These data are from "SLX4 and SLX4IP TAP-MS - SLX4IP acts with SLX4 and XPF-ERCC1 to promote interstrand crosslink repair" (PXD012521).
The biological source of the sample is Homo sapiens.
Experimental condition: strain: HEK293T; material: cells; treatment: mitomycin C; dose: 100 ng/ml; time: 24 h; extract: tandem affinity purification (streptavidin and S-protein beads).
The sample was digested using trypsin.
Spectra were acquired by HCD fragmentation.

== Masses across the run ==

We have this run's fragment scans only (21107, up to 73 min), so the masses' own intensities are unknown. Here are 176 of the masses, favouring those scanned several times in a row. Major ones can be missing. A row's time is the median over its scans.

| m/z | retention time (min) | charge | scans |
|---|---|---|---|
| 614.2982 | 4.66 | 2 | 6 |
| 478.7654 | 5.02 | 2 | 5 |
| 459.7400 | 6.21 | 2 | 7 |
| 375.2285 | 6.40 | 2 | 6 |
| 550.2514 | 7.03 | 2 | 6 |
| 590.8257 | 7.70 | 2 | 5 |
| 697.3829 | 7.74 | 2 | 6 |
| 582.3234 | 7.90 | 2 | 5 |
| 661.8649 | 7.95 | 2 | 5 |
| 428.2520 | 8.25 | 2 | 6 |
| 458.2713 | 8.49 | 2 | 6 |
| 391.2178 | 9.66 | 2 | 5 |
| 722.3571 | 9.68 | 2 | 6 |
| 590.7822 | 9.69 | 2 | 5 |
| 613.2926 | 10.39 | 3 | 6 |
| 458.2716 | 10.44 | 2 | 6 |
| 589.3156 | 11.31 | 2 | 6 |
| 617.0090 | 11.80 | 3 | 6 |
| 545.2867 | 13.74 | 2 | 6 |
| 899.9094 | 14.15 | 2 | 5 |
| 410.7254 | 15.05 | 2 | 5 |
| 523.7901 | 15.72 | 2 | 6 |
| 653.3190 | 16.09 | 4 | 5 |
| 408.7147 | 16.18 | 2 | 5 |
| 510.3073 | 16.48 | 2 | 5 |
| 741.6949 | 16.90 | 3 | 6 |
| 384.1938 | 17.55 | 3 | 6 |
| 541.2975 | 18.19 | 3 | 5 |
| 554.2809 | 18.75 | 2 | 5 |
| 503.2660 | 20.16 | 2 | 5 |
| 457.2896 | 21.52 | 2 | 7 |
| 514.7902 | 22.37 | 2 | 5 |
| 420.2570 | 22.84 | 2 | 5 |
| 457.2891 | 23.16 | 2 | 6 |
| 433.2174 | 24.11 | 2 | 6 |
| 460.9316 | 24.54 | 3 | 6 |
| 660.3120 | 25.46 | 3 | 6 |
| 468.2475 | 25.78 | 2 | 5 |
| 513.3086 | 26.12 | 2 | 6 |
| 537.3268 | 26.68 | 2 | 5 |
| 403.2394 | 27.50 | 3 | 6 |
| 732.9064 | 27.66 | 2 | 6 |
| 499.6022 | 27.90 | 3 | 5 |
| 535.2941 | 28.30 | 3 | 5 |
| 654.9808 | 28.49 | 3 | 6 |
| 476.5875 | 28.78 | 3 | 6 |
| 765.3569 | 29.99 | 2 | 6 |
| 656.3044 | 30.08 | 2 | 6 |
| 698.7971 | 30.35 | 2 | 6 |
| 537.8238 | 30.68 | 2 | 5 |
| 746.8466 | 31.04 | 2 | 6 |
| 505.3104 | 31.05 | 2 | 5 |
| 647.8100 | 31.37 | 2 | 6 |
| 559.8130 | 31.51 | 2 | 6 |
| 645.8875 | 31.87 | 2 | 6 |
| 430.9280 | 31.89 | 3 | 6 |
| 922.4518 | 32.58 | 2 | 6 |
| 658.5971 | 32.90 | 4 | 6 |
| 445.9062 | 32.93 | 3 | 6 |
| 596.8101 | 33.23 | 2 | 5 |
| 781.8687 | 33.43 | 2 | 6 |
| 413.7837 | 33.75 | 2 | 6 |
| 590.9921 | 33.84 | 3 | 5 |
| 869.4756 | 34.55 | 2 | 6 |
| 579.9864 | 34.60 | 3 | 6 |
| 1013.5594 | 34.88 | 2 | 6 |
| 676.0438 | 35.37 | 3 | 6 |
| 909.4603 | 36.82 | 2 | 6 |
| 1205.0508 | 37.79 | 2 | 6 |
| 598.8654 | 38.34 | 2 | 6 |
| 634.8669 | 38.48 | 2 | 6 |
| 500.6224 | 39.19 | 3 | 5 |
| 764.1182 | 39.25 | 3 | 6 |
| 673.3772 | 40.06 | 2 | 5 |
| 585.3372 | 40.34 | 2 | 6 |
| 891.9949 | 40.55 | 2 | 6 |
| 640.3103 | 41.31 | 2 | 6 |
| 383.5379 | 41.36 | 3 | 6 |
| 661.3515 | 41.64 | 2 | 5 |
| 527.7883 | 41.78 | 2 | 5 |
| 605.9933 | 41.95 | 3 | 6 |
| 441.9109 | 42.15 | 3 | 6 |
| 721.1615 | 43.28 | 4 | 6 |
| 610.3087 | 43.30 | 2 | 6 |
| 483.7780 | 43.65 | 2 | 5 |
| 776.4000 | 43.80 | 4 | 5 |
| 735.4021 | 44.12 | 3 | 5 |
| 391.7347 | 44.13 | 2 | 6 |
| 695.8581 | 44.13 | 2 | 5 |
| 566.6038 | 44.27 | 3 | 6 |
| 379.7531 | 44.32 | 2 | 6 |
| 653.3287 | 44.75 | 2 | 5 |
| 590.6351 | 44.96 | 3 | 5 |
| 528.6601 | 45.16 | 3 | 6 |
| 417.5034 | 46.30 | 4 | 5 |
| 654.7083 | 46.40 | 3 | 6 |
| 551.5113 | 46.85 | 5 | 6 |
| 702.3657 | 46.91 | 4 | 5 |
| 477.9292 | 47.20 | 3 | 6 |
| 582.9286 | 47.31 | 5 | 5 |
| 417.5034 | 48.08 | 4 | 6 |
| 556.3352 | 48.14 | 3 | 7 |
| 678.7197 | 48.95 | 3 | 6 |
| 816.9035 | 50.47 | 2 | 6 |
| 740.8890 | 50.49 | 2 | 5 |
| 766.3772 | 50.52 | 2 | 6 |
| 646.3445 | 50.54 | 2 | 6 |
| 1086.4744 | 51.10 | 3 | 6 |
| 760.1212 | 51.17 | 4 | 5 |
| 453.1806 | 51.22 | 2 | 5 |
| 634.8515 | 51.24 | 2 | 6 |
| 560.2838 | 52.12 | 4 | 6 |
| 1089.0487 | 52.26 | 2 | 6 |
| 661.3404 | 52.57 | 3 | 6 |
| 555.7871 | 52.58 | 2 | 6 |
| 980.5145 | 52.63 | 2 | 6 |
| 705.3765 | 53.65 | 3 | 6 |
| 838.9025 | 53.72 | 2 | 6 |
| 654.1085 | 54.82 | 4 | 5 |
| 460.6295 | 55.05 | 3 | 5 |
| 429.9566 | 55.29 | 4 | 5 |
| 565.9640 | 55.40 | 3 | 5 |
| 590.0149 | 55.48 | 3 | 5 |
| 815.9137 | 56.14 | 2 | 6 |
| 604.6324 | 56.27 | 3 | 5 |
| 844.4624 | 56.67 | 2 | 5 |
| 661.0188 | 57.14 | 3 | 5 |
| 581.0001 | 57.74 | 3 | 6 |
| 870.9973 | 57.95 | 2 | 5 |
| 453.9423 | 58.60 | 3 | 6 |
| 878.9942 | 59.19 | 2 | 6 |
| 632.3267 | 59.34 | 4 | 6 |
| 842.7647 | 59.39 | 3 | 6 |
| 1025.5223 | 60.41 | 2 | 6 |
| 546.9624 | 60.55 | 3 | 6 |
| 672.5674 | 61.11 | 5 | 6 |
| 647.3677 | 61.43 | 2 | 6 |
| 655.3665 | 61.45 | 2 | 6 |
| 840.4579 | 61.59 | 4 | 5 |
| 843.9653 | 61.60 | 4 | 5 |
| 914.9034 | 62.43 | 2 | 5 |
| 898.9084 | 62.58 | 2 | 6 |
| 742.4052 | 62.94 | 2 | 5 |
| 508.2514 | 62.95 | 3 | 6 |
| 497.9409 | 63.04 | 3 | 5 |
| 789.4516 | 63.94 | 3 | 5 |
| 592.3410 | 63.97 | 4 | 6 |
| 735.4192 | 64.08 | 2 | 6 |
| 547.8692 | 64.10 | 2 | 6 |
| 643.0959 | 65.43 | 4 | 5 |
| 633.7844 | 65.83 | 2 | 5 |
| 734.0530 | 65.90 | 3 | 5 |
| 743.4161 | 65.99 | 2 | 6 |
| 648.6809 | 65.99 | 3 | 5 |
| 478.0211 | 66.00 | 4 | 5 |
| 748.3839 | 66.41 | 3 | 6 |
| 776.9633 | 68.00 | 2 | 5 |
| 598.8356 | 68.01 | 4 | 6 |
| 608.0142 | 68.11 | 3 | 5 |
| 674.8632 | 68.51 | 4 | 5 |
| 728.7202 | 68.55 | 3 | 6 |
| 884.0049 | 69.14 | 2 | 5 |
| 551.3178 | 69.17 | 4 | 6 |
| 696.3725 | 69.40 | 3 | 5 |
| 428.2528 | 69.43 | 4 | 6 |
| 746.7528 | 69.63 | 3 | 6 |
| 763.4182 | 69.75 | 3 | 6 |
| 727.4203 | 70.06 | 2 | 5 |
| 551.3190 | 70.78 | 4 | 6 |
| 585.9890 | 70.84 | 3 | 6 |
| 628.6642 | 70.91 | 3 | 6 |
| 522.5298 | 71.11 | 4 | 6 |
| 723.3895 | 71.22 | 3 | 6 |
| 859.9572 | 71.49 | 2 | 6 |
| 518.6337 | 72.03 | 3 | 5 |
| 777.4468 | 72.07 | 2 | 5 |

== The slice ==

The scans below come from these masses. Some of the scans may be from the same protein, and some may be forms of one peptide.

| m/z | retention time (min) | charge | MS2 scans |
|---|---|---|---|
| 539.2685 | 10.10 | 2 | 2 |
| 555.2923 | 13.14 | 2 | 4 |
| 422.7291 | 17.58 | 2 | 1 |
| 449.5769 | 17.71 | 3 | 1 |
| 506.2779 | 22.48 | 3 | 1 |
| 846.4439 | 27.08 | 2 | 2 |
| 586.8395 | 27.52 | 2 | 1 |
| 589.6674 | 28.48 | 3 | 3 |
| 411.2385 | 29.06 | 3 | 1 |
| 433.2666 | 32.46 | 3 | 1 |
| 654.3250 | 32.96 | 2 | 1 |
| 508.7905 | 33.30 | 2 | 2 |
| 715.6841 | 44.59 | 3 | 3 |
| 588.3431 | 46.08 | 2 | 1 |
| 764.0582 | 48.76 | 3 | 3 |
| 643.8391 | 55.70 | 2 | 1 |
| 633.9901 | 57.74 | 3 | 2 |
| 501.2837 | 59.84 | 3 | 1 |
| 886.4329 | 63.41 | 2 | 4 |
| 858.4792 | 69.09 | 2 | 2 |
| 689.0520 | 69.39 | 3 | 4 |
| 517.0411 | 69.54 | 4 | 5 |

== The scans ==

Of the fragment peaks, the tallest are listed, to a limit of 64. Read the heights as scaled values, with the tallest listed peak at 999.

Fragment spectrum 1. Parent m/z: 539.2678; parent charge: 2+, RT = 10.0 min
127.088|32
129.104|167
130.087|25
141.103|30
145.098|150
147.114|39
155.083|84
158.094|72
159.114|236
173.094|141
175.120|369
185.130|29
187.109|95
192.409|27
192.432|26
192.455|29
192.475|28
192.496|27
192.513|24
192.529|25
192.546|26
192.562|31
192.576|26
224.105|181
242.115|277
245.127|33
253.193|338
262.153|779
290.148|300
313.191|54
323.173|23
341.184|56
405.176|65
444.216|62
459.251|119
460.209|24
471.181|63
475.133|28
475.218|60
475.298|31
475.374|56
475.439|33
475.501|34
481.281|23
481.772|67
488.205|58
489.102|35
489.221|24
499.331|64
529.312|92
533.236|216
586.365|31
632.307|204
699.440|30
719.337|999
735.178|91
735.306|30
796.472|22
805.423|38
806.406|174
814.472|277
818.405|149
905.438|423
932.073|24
Assignments: 175.120: y1; 290.148: y2; 405.176: y3; 533.236: y4; 632.307: y5; 719.337: y6; 818.405: y7; 905.438: y8; 173.094: b2; 158.094: y1-NH3; 444.216: y8-H2O++; 155.083: b2-H2O; 242.115: b3-H2O; 341.184: b4-H2O; 145.098: a2; 159.114: internal SV-CO; 187.109: internal SV
Best candidate: ATSVSVQDDR, almost certain
Protein: DNA mismatch repair protein Msh3 (MSH3, P20585)

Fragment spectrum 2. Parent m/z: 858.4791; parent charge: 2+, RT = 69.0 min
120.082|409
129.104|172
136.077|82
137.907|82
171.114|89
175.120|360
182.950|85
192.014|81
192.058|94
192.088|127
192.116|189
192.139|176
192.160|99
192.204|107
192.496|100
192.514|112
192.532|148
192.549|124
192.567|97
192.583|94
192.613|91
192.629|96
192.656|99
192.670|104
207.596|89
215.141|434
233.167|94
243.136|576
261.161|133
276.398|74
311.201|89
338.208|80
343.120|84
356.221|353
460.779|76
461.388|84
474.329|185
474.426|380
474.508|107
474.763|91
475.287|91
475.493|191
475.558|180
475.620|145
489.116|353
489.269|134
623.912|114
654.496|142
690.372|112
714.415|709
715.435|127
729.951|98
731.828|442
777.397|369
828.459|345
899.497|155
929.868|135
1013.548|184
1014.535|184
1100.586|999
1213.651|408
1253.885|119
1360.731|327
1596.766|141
Assignments: 175.120: y1; 714.415: y6; 828.459: y7; 899.497: y8; 1013.548: y9; 1100.586: y10; 1213.651: y11; 1360.731: y12; 243.136: b2; 356.221: b3; 338.208: b3-H2O; 215.141: a2; 233.167: internal LF-CO; 261.161: internal LF; 120.082: imm F
Best candidate: ELLFLSNANPSLLER, almost certain
Protein: Small ribosomal subunit protein mS29 (DAP3, P51398)

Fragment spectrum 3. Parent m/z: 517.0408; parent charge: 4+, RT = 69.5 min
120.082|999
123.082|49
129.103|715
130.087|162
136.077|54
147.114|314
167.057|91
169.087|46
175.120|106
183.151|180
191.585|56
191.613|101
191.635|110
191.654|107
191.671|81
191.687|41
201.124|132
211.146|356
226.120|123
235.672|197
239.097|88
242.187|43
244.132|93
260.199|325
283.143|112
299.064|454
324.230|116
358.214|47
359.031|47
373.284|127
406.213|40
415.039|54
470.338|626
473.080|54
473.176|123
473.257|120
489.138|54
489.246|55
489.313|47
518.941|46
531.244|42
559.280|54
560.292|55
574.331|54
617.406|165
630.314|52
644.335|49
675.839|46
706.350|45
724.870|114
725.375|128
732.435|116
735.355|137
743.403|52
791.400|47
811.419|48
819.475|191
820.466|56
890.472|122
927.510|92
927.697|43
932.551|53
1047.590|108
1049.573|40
Assignments: 147.114: y1; 260.199: y2; 373.284: y3; 470.338: y4; 235.672: y4++; 617.406: y5; 732.435: y6; 819.475: y7; 932.551: y8; 1047.590: y9; 630.314: b6; 743.403: b7; 890.472: b8; 724.870: b13++; 130.087: y1-NH3; 242.187: y2-H2O; 129.103: a2; 244.132: a3; 183.151: internal PL-CO; 201.124: internal LS; 211.146: internal PL; 324.230: internal PLI; 358.214: internal FPL; 120.082: imm F; 725.375: b13++ isotope
Best candidate: VGDKTELFKDLSDFPLIK, almost certain
Protein: DNA mismatch repair protein Msh3 (MSH3, P20585)

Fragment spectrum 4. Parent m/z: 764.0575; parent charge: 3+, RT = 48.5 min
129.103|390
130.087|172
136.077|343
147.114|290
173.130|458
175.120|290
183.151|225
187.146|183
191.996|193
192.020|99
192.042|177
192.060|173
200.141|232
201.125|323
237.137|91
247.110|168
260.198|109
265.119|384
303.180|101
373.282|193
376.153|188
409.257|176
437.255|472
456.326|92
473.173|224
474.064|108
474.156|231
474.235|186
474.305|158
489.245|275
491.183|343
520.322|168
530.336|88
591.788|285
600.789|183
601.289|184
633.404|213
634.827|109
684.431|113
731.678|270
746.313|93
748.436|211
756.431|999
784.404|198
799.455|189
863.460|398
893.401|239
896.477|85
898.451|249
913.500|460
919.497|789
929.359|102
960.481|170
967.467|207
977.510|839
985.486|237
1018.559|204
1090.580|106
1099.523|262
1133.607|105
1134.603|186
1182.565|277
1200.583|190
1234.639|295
Assignments: nothing assigned
Best candidate: unknown

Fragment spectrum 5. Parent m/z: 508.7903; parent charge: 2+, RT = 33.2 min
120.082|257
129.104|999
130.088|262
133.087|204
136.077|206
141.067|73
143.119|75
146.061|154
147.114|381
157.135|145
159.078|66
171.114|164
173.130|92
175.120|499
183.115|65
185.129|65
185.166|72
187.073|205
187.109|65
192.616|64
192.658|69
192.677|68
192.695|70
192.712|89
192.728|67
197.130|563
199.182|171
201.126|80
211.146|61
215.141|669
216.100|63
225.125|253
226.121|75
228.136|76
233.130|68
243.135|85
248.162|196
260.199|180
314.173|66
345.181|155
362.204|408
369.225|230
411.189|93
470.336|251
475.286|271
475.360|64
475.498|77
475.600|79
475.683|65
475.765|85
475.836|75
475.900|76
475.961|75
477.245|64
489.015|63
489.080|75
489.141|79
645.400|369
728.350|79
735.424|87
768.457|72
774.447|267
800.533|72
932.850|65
Assignments: 147.114: y1; 248.162: y2; 362.204: y3; 475.286: y4; 645.400: y6; 774.447: y7; 243.135: b2; 129.104: y1-H2O; 130.088: y1-NH3; 345.181: y3-NH3; 225.125: b2-H2O; 411.189: b4-H2O; 215.141: a2
Best candidate: ELEGLINTK, almost certain
Protein: DNA mismatch repair protein Msh3 (MSH3, P20585)

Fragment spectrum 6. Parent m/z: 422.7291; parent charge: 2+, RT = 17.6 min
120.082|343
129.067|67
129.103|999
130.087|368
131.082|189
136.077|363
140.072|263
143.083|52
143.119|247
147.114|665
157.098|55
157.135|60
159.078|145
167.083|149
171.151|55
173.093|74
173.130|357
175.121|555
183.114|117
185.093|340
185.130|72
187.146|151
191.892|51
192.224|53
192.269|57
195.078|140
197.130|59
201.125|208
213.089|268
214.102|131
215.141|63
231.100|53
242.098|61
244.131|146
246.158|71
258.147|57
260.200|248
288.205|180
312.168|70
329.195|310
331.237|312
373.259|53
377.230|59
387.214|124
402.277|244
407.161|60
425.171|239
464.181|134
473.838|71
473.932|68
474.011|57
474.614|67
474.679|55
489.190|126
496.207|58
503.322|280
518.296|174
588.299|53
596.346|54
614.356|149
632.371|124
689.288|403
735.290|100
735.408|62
Assignments: 147.114: y1; 260.200: y2; 331.237: y3; 402.277: y4; 503.322: y5; 632.371: y6; 213.089: b2; 129.103: y1-H2O; 130.087: y1-NH3; 614.356: y6-H2O; 195.078: b2-H2O; 425.171: b4-H2O; 496.207: b5-H2O; 185.093: a2; 244.131: internal TAA
Best candidate: (pyro)-QTETAALK, almost certain
Protein: DNA mismatch repair protein Msh3 (MSH3, P20585)

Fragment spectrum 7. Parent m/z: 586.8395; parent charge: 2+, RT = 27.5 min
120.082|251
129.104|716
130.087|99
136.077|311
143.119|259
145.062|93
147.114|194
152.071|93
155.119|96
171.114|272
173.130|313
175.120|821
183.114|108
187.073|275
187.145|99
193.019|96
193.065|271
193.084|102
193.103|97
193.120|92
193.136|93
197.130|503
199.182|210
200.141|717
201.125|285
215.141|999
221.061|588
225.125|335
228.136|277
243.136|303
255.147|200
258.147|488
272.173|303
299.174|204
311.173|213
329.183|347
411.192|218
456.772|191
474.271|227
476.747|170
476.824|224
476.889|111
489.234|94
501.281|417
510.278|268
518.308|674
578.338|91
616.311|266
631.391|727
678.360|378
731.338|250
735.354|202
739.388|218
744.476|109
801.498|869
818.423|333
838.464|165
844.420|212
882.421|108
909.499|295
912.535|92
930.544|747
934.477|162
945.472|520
Compared with scan 5, the neutral mass is about 156.10 Da heavier. The peaks in common include that scan's b2. Shifted by that mass: that scan's y3 to 518.308 (y4 here), y4 to 631.391 (y5 here), y6 to 801.498 (y7 here), y7 to 930.544 (y8 here).
Assignments: 175.120: y1; 518.308: y4; 631.391: y5; 744.476: y6; 801.498: y7; 930.544: y8; 243.136: b2; 501.281: y4-NH3; 912.535: y8-H2O; 456.772: y8-H2O++; 225.125: b2-H2O; 411.192: b4-H2O; 215.141: a2
Best candidate: ELEGLINTKR, almost certain
Protein: DNA mismatch repair protein Msh3 (MSH3, P20585)
Likely also present: NITLDDASAPR [z=2] - 228.136: b2; 272.173: y2; 329.183: b3; 616.311: y6; 731.338: y7; 844.420: y8; 945.472: y9

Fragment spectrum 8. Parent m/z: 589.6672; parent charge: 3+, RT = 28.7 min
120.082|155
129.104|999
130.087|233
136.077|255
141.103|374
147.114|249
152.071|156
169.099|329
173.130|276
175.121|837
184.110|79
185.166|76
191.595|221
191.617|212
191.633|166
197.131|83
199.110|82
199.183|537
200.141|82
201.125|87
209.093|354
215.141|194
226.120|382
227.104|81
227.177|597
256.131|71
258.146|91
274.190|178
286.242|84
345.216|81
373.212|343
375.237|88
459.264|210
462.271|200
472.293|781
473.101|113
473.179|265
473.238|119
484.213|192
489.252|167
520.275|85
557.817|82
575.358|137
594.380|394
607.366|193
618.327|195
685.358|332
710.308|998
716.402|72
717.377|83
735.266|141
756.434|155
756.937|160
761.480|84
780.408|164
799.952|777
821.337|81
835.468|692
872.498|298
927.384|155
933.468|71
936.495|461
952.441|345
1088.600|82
Assignments: 147.114: y1; 756.434: y14++; 799.952: y15++; 169.099: b2; 256.131: b3; 936.495: b9; 129.104: y1-H2O; 130.087: y1-NH3; 200.141: y2-H2O; 201.125: y2-NH3; 1088.600: b11-H2O; 141.103: a2; 756.937: y14++ isotope
Best candidate: APSP(ox)ARPKDVAGWSLAK, less likely / APSPARP(ox)KDVAGWSLAK, less likely
The peaks do not settle the modification site.
Protein: Microtubule cross-linking factor 2 (MTCL2, O94964), if the peptide is right

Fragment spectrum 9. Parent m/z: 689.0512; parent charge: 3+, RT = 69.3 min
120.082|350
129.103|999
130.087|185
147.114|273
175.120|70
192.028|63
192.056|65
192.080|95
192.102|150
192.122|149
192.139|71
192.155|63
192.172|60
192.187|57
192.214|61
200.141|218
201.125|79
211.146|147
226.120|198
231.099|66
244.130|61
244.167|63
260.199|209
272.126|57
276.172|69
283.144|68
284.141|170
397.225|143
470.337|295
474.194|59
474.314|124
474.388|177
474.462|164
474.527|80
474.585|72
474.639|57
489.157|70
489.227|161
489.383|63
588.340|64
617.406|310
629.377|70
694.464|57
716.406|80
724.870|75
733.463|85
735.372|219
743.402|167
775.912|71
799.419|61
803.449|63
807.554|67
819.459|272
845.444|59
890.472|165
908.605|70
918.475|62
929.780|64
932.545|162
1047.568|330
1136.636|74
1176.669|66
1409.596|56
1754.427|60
Same neutral mass as scan 3, in a different charge state and at about the same time. The peaks in common include that scan's b13++, y1, y2, y4, y5, y7, y8 and y9.
Assignments: 147.114: y1; 260.199: y2; 470.337: y4; 617.406: y5; 819.459: y7; 932.545: y8; 1047.568: y9; 588.340: y10++; 272.126: b3; 743.402: b7; 890.472: b8; 724.870: b13++; 130.087: y1-NH3; 192.102: b4-NH3++; 129.103: a2; 244.130: a3; 201.125: internal LS; 211.146: internal PL; 231.099: internal TE; 276.172: internal FK; 120.082: imm F
Best candidate: VGDKTELFKDLSDFPLIK, almost certain
Protein: DNA mismatch repair protein Msh3 (MSH3, P20585)

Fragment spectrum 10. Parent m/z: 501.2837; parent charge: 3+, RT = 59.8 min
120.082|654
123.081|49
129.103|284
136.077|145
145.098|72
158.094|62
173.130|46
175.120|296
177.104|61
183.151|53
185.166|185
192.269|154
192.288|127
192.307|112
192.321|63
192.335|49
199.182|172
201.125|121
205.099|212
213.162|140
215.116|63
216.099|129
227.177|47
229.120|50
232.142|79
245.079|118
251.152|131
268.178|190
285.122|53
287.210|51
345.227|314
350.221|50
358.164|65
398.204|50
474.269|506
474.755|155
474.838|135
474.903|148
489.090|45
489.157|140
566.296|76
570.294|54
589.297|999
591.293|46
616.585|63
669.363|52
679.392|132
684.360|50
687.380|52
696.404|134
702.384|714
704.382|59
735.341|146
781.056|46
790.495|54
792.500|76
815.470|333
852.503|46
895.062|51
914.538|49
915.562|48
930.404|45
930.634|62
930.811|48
Assignments: 175.120: y1; 232.142: y2; 345.227: y3; 474.269: y4; 589.297: y5; 702.384: y6; 815.470: y7; 914.538: y8; 158.094: y1-NH3; 215.116: y2-NH3; 570.294: b6-H2O; 669.363: b7-H2O; 145.098: a2; 173.130: internal SL-CO; 185.166: internal LV-CO; 199.182: internal IL-CO; 201.125: internal SL; 213.162: internal LV; 216.099: internal SQ; 227.177: internal IL; 229.120: internal LD; 245.079: internal DE; 358.164: internal LDE
Best candidate: ATSQSLVILDELGR, almost certain
Protein: DNA mismatch repair protein Msh3 (MSH3, P20585)

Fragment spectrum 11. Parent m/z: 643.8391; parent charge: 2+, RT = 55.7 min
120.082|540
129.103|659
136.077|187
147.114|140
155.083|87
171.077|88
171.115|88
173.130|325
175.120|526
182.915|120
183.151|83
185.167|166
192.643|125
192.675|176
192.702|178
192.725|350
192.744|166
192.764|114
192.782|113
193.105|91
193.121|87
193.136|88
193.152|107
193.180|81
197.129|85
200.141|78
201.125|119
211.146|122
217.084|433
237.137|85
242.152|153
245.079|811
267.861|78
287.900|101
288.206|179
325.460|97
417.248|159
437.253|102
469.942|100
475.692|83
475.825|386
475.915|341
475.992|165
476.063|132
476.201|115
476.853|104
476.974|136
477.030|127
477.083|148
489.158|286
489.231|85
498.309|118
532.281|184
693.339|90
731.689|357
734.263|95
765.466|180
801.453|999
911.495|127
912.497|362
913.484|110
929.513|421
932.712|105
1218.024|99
Assignments: 175.120: y1; 288.206: y2; 417.248: y3; 532.281: y4; 801.453: y7; 929.513: y8; 245.079: b2; 911.495: y8-H2O; 217.084: a2
Best candidate: DEIQGVIDEIR, almost certain
Protein: DNA mismatch repair protein Msh3 (MSH3, P20585)

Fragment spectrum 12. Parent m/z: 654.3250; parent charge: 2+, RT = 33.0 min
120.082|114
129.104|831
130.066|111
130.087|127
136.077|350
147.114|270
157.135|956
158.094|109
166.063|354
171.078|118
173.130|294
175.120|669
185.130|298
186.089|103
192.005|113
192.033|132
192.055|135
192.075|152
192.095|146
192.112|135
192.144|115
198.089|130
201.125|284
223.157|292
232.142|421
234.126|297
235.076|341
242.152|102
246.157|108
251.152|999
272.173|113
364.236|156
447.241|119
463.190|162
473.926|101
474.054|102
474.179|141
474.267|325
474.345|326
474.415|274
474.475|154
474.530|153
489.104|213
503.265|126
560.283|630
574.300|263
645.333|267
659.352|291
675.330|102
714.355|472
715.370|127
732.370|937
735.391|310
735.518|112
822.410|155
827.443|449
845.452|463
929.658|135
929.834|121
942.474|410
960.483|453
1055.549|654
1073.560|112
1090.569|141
Assignments: 175.120: y1; 232.142: y2; 574.300: y5; 645.333: y6; 732.370: y7; 845.452: y8; 960.483: y9; 1073.560: y10; 235.076: b2; 463.190: b4; 158.094: y1-NH3; 714.355: y7-H2O; 827.443: y8-H2O; 942.474: y9-H2O; 1055.549: y10-H2O; 171.078: b2-CH4SO
Best candidate: M(ox)SLDISAVQDGR, almost certain
Protein: DNA topoisomerase 2-binding protein 1 (TOPBP1, Q92547)

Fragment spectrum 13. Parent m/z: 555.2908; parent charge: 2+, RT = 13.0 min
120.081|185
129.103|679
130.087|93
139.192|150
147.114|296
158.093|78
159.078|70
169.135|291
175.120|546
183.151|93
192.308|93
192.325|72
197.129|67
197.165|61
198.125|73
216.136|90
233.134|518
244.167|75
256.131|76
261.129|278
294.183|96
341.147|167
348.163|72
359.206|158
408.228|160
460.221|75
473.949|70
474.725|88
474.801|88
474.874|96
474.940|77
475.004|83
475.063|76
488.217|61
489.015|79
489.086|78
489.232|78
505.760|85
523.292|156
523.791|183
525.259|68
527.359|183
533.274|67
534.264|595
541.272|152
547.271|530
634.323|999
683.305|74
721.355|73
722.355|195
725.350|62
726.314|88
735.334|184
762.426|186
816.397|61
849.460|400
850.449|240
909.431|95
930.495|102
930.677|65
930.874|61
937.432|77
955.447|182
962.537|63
Assignments: 147.114: y1; 294.183: y2; 408.228: y3; 634.323: y5; 762.426: y6; 849.460: y7; 962.537: y8; 261.129: b2; 348.163: b3; 816.397: b7; 129.103: y1-H2O; 130.087: y1-NH3; 197.129: b2-CH4SO; 233.134: a2; 523.292: precursor-CH4SO++; 341.147: internal PEN; 488.217: internal PENF; 120.081: imm F; 523.791: precursor-CH4SO++ isotope
Best candidate: M(ox)LSKPENFK, almost certain
Protein: DNA mismatch repair protein Msh3 (MSH3, P20585)

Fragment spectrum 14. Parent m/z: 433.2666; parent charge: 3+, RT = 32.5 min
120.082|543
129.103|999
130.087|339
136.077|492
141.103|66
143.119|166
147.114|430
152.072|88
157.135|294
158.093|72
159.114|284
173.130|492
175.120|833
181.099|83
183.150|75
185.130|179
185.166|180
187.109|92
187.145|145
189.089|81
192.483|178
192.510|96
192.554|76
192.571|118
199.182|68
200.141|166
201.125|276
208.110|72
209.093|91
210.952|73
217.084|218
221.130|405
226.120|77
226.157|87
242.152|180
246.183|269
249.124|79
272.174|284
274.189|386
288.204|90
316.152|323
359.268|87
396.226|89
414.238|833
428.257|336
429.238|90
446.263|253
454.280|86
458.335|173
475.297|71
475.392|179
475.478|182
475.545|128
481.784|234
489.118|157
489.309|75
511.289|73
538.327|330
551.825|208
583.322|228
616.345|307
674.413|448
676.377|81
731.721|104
Assignments: 147.114: y1; 246.183: y2; 359.268: y3; 458.335: y4; 674.413: y6; 226.157: b2; 414.238: b4; 511.289: b5; 129.103: y1-H2O; 130.087: y1-NH3; 396.226: b4-H2O
Best candidate: KPSTPLSEVIVK, almost certain
Protein: DNA topoisomerase 2-binding protein 1 (TOPBP1, Q92547)

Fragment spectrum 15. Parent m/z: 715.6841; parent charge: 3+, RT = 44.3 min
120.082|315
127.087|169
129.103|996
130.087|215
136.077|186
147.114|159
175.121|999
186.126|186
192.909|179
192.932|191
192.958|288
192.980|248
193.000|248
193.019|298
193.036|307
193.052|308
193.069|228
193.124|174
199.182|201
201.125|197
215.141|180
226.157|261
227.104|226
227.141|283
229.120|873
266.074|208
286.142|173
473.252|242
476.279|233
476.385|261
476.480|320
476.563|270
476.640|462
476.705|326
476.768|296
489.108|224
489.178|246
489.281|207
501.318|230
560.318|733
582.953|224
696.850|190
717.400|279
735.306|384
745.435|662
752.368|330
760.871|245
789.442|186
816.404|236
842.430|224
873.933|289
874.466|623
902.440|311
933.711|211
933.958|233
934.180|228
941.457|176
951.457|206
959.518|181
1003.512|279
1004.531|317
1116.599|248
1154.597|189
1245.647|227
Assignments: 175.121: y1; 489.281: y5; 560.318: y6; 745.435: y8; 874.466: y9; 1003.512: y10; 1116.599: y11; 1245.647: y12; 696.850: y13++; 760.871: y14++; 873.933: y16++; 902.440: y17++; 227.141: b2; 752.368: y14-NH3++; 816.404: y15-H2O++; 286.142: internal LDG
Best candidate: (ac)-ALDGPEQM(ox)ELEEGKAGSGLR, almost certain
Protein: 26S proteasome regulatory subunit 8 (PSMC5, P62195)

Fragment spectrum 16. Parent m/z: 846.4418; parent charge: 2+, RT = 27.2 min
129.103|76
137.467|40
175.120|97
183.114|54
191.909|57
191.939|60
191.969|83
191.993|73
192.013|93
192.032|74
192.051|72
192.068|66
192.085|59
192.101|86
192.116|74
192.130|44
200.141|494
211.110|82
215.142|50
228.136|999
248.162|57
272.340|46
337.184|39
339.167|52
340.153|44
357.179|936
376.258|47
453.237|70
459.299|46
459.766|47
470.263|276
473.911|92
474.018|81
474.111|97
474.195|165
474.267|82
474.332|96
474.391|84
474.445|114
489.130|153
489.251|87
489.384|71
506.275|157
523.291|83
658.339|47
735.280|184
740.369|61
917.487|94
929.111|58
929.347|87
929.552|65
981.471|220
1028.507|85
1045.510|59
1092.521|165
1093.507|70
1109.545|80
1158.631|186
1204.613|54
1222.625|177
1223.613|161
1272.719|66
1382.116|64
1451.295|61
Assignments: 248.162: y2; 376.258: y3; 523.291: y4; 981.471: y8; 1109.545: y9; 1222.625: y10; 228.136: b2; 357.179: b3; 470.263: b4; 129.103: y1-H2O; 1204.613: y10-H2O; 211.110: b2-NH3; 339.167: b3-H2O; 340.153: b3-NH3; 453.237: b4-NH3; 200.141: a2
Best candidate: NLEILQNQTDM(ox)KTK, almost certain
Protein: DNA mismatch repair protein Msh3 (MSH3, P20585)

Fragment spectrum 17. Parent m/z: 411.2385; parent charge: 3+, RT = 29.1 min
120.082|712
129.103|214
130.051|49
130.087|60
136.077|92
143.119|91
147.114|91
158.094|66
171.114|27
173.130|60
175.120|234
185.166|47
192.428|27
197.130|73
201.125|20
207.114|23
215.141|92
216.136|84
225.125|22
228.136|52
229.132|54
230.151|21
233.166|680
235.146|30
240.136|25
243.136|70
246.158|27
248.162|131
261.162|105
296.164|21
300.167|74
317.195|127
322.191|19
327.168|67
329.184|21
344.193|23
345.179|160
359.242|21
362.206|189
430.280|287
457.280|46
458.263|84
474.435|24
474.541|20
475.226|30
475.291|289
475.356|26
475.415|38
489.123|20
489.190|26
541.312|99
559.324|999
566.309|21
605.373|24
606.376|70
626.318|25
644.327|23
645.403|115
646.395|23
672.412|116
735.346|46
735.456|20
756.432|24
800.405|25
Against scan 5, the neutral mass is about 215.13 Da heavier. The peaks in common include scan 5's y1, y2, y3, y4 and y6. Shifted by that mass: that scan's b2 to 458.263 (b4 here).
Assignments: 147.114: y1; 248.162: y2; 362.206: y3; 475.291: y4; 645.403: y6; 216.136: b2; 345.179: b3; 458.263: b4; 644.327: b6; 129.103: y1-H2O; 130.087: y1-NH3; 230.151: y2-H2O; 344.193: y3-H2O; 457.280: y4-H2O; 756.432: y7-H2O; 327.168: b3-H2O; 626.318: b6-H2O; 329.184: internal INT
Best candidate: SKELEGLINTK, almost certain
Protein: DNA mismatch repair protein Msh3 (MSH3, P20585)
Likely also present: FIEIAAR [z=2] - 175.120: y1; 246.158: y2; 261.162: b2; 317.195: y3; 430.280: y4; 559.324: y5; 672.412: y6

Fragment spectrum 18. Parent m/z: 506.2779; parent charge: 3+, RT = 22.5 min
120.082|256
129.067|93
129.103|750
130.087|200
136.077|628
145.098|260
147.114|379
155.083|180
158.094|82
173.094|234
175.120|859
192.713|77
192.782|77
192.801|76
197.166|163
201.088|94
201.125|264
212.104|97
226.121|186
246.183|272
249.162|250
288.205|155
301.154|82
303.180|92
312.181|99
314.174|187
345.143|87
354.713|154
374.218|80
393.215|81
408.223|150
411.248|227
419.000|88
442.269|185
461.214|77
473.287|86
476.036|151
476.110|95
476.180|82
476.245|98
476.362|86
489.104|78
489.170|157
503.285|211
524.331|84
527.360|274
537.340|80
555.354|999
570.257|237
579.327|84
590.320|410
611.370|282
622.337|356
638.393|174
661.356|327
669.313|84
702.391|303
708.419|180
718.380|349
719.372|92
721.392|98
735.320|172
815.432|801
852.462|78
Assignments: 147.114: y1; 246.183: y2; 503.285: y5; 590.320: y6; 661.356: y7; 718.380: y8; 815.432: y9; 408.223: y9++; 442.269: b4; 555.354: b5; 702.391: b6; 129.103: y1-H2O; 130.087: y1-NH3; 537.340: b5-H2O; 638.393: b6-CH4SO; 527.360: a5; 226.121: internal PGA; 314.174: internal IAE; 345.143: internal SGAE; 461.214: internal AELM(ox)
Best candidate: KIAELM(ox)PGASGAEVK, almost certain
Protein: 26S proteasome regulatory subunit 8 (PSMC5, P62195)

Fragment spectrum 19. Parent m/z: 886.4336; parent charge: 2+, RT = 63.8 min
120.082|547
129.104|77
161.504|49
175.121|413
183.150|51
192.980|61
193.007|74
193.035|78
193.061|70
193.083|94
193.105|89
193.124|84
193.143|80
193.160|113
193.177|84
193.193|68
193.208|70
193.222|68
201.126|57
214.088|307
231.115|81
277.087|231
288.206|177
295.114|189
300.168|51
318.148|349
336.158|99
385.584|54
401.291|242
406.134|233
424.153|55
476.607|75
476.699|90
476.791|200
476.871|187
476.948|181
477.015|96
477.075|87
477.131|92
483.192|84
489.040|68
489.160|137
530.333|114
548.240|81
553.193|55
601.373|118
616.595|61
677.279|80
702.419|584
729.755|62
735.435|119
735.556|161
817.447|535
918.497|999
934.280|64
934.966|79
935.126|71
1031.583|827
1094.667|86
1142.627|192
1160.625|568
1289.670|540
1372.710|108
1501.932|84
Assignments: 175.121: y1; 288.206: y2; 401.291: y3; 530.333: y4; 601.373: y5; 702.419: y6; 817.447: y7; 918.497: y8; 1031.583: y9; 1160.625: y10; 1289.670: y11; 336.158: b3; 483.192: b4; 1372.710: y12-CH4SO; 318.148: b3-H2O; 548.240: b5-CH4SO; 677.279: b6-CH4SO; 277.087: internal M(ox)E; 295.114: internal FM(ox); 406.134: internal M(ox)EE; 120.082: imm F
Best candidate: STFM(ox)EELTDTAEIIR, almost certain
Protein: DNA mismatch repair protein Msh3 (MSH3, P20585)

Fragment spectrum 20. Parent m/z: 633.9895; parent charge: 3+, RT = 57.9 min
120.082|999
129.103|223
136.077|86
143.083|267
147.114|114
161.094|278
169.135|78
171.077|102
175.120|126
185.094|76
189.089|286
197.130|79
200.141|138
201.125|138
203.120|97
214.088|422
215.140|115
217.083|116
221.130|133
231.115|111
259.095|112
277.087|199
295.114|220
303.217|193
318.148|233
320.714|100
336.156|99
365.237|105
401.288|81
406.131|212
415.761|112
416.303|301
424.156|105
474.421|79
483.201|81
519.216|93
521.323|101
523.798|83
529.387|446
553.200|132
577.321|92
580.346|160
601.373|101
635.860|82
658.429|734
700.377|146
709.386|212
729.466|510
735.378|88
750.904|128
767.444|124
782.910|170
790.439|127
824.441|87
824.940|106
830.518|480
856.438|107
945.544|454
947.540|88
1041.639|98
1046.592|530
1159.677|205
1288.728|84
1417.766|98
Compared with scan 19, the neutral mass is about 128.09 Da heavier. Recurring here: scan 19's b3 and b4. Moved by the same mass: scan 19's y1 to 303.217 (y2 here), y2 to 416.303 (y3 here), y3 to 529.387 (y4 here), y4 to 658.429 (y5 here), y5 to 729.466 (y6 here).
Assignments: 147.114: y1; 303.217: y2; 416.303: y3; 529.387: y4; 658.429: y5; 729.466: y6; 365.237: y6++; 830.518: y7; 415.761: y7++; 945.544: y8; 1046.592: y9; 523.798: y9++; 1159.677: y10; 580.346: y10++; 1288.728: y11; 1417.766: y12; 709.386: y12++; 782.910: y13++; 856.438: y14++; 189.089: b2; 336.156: b3; 483.201: b4; 129.103: y1-H2O; 200.141: y3-NH3++; 320.714: y5-H2O++; 635.860: y11-H2O++; 700.377: y12-H2O++; 750.904: y13-CH4SO++; 824.441: y14-CH4SO++; 171.077: b2-H2O; 318.148: b3-H2O; 161.094: a2; 197.130: internal LT-H2O; 215.140: internal LT; 217.083: internal TD; 259.095: internal EE; 277.087: internal M(ox)E; 295.114: internal FM(ox); 406.131: internal M(ox)EE; 424.156: internal FM(ox)E; 519.216: internal M(ox)EEL; 553.200: internal FM(ox)EE; 120.082: imm F; 824.940: y14-CH4SO++ isotope
Best candidate: STFM(ox)EELTDTAEIIRK, almost certain
Protein: DNA mismatch repair protein Msh3 (MSH3, P20585)

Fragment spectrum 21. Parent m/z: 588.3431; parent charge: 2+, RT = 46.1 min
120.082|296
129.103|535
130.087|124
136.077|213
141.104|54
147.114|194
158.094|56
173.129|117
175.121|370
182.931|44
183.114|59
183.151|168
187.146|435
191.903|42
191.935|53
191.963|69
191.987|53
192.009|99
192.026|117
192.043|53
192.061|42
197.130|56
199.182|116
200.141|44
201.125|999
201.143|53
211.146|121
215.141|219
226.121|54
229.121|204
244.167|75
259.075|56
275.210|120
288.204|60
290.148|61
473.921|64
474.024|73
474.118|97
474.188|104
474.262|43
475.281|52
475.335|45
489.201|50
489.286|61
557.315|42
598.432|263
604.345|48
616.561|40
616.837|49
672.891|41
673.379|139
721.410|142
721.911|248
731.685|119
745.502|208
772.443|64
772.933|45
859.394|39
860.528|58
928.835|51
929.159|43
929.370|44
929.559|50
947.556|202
Assignments: 147.114: y1; 275.210: y2; 598.432: y5; 745.502: y6; 860.528: y7; 947.556: y8; 229.121: b2; 129.103: y1-H2O; 130.087: y1-NH3; 929.559: y8-H2O; 201.125: a2; 120.082: imm F
Best candidate: DLSDFPLIKK, almost certain
Protein: DNA mismatch repair protein Msh3 (MSH3, P20585)

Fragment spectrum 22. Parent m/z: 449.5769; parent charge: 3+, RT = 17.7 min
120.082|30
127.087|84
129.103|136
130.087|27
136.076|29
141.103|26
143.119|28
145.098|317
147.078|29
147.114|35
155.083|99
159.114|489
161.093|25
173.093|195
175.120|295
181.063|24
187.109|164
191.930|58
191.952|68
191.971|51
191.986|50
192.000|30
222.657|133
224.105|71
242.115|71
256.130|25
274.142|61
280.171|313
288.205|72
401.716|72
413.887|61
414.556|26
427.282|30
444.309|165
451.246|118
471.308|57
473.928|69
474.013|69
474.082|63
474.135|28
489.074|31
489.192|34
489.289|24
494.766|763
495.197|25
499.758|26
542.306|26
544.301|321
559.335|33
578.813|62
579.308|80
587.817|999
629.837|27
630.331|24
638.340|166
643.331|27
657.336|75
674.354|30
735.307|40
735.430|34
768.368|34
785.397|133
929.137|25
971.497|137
Compared with scan 1, this peptide measures about 269.19 Da heavier. Recurring here: scan 1's b2 and y1. Moved by the same mass: that scan's y2 to 559.335 (y4 here).
Assignments: 175.120: y1; 288.205: y2; 444.309: y3; 222.657: y3++; 559.335: y4; 280.171: y4++; 401.716: y6++; 451.246: y7++; 494.766: y8++; 544.301: y9++; 587.817: y10++; 638.340: y11++; 173.093: b2; 427.282: y3-NH3; 542.306: y4-NH3; 657.336: y5-NH3; 785.397: y6-NH3; 971.497: y8-NH3; 578.813: y10-H2O++; 579.308: y10-NH3++; 155.083: b2-H2O; 242.115: b3-H2O; 145.098: a2; 159.114: internal SV-CO; 187.109: internal SV; 256.130: internal SVS-H2O; 274.142: internal SVS
Best candidate: ATSVSVQDDRIR, almost certain
Protein: DNA mismatch repair protein Msh3 (MSH3, P20585)

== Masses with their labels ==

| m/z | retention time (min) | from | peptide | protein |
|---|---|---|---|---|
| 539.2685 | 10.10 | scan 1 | ATSVSVQDDR | MSH3 |
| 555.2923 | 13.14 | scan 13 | M(ox)LSKPENFK | MSH3 |
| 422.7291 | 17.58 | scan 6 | (pyro)-QTETAALK | MSH3 |
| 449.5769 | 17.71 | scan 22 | ATSVSVQDDRIR | MSH3 |
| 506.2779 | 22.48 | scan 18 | KIAELM(ox)PGASGAEVK | PSMC5 |
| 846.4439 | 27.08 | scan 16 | NLEILQNQTDM(ox)KTK | MSH3 |
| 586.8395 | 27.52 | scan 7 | ELEGLINTKR | MSH3 |
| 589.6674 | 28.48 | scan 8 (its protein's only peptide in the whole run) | APSP(ox)ARPKDVAGWSLAK (only a guess) | MTCL2, if the peptide is right (rests on one peptide) |
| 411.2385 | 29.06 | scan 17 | SKELEGLINTK | MSH3 |
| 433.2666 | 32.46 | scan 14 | KPSTPLSEVIVK | TOPBP1 |
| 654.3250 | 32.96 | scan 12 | M(ox)SLDISAVQDGR | TOPBP1 |
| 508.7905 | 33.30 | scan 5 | ELEGLINTK | MSH3 |
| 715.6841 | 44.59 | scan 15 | (ac)-ALDGPEQM(ox)ELEEGKAGSGLR | PSMC5 |
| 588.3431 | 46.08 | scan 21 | DLSDFPLIKK | MSH3 |
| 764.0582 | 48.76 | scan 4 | unlabelled | - |
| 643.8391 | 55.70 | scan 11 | DEIQGVIDEIR | MSH3 |
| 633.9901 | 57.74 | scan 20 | STFM(ox)EELTDTAEIIRK | MSH3 |
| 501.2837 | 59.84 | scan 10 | ATSQSLVILDELGR | MSH3 |
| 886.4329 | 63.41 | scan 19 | STFM(ox)EELTDTAEIIR | MSH3 |
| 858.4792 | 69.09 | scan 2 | ELLFLSNANPSLLER | DAP3 |
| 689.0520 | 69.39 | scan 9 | VGDKTELFKDLSDFPLIK | MSH3 |
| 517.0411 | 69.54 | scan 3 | VGDKTELFKDLSDFPLIK | MSH3 |

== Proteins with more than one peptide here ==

- Scans 1, 3, 5, 6, 7, 9, 10, 11, 13, 16, 17, 19, 20, 21 and 22: 14 peptides of DNA mismatch repair protein Msh3 (MSH3, P20585). These scans cover residues 309-316, 443-454, 518-526, 544-557, 696-714, 717-727, 950-979 and 1090-1101 of its 1137 residues.
- Scans 12 and 14: 2 peptides of DNA topoisomerase 2-binding protein 1 (TOPBP1, Q92547). These scans cover residues 858-869 and 997-1008 of its 1522 residues.
- Scans 15 and 18: 2 peptides of 26S proteasome regulatory subunit 8 (PSMC5, P62195). These scans cover residues 2-21 and 346-360 of its 406 residues.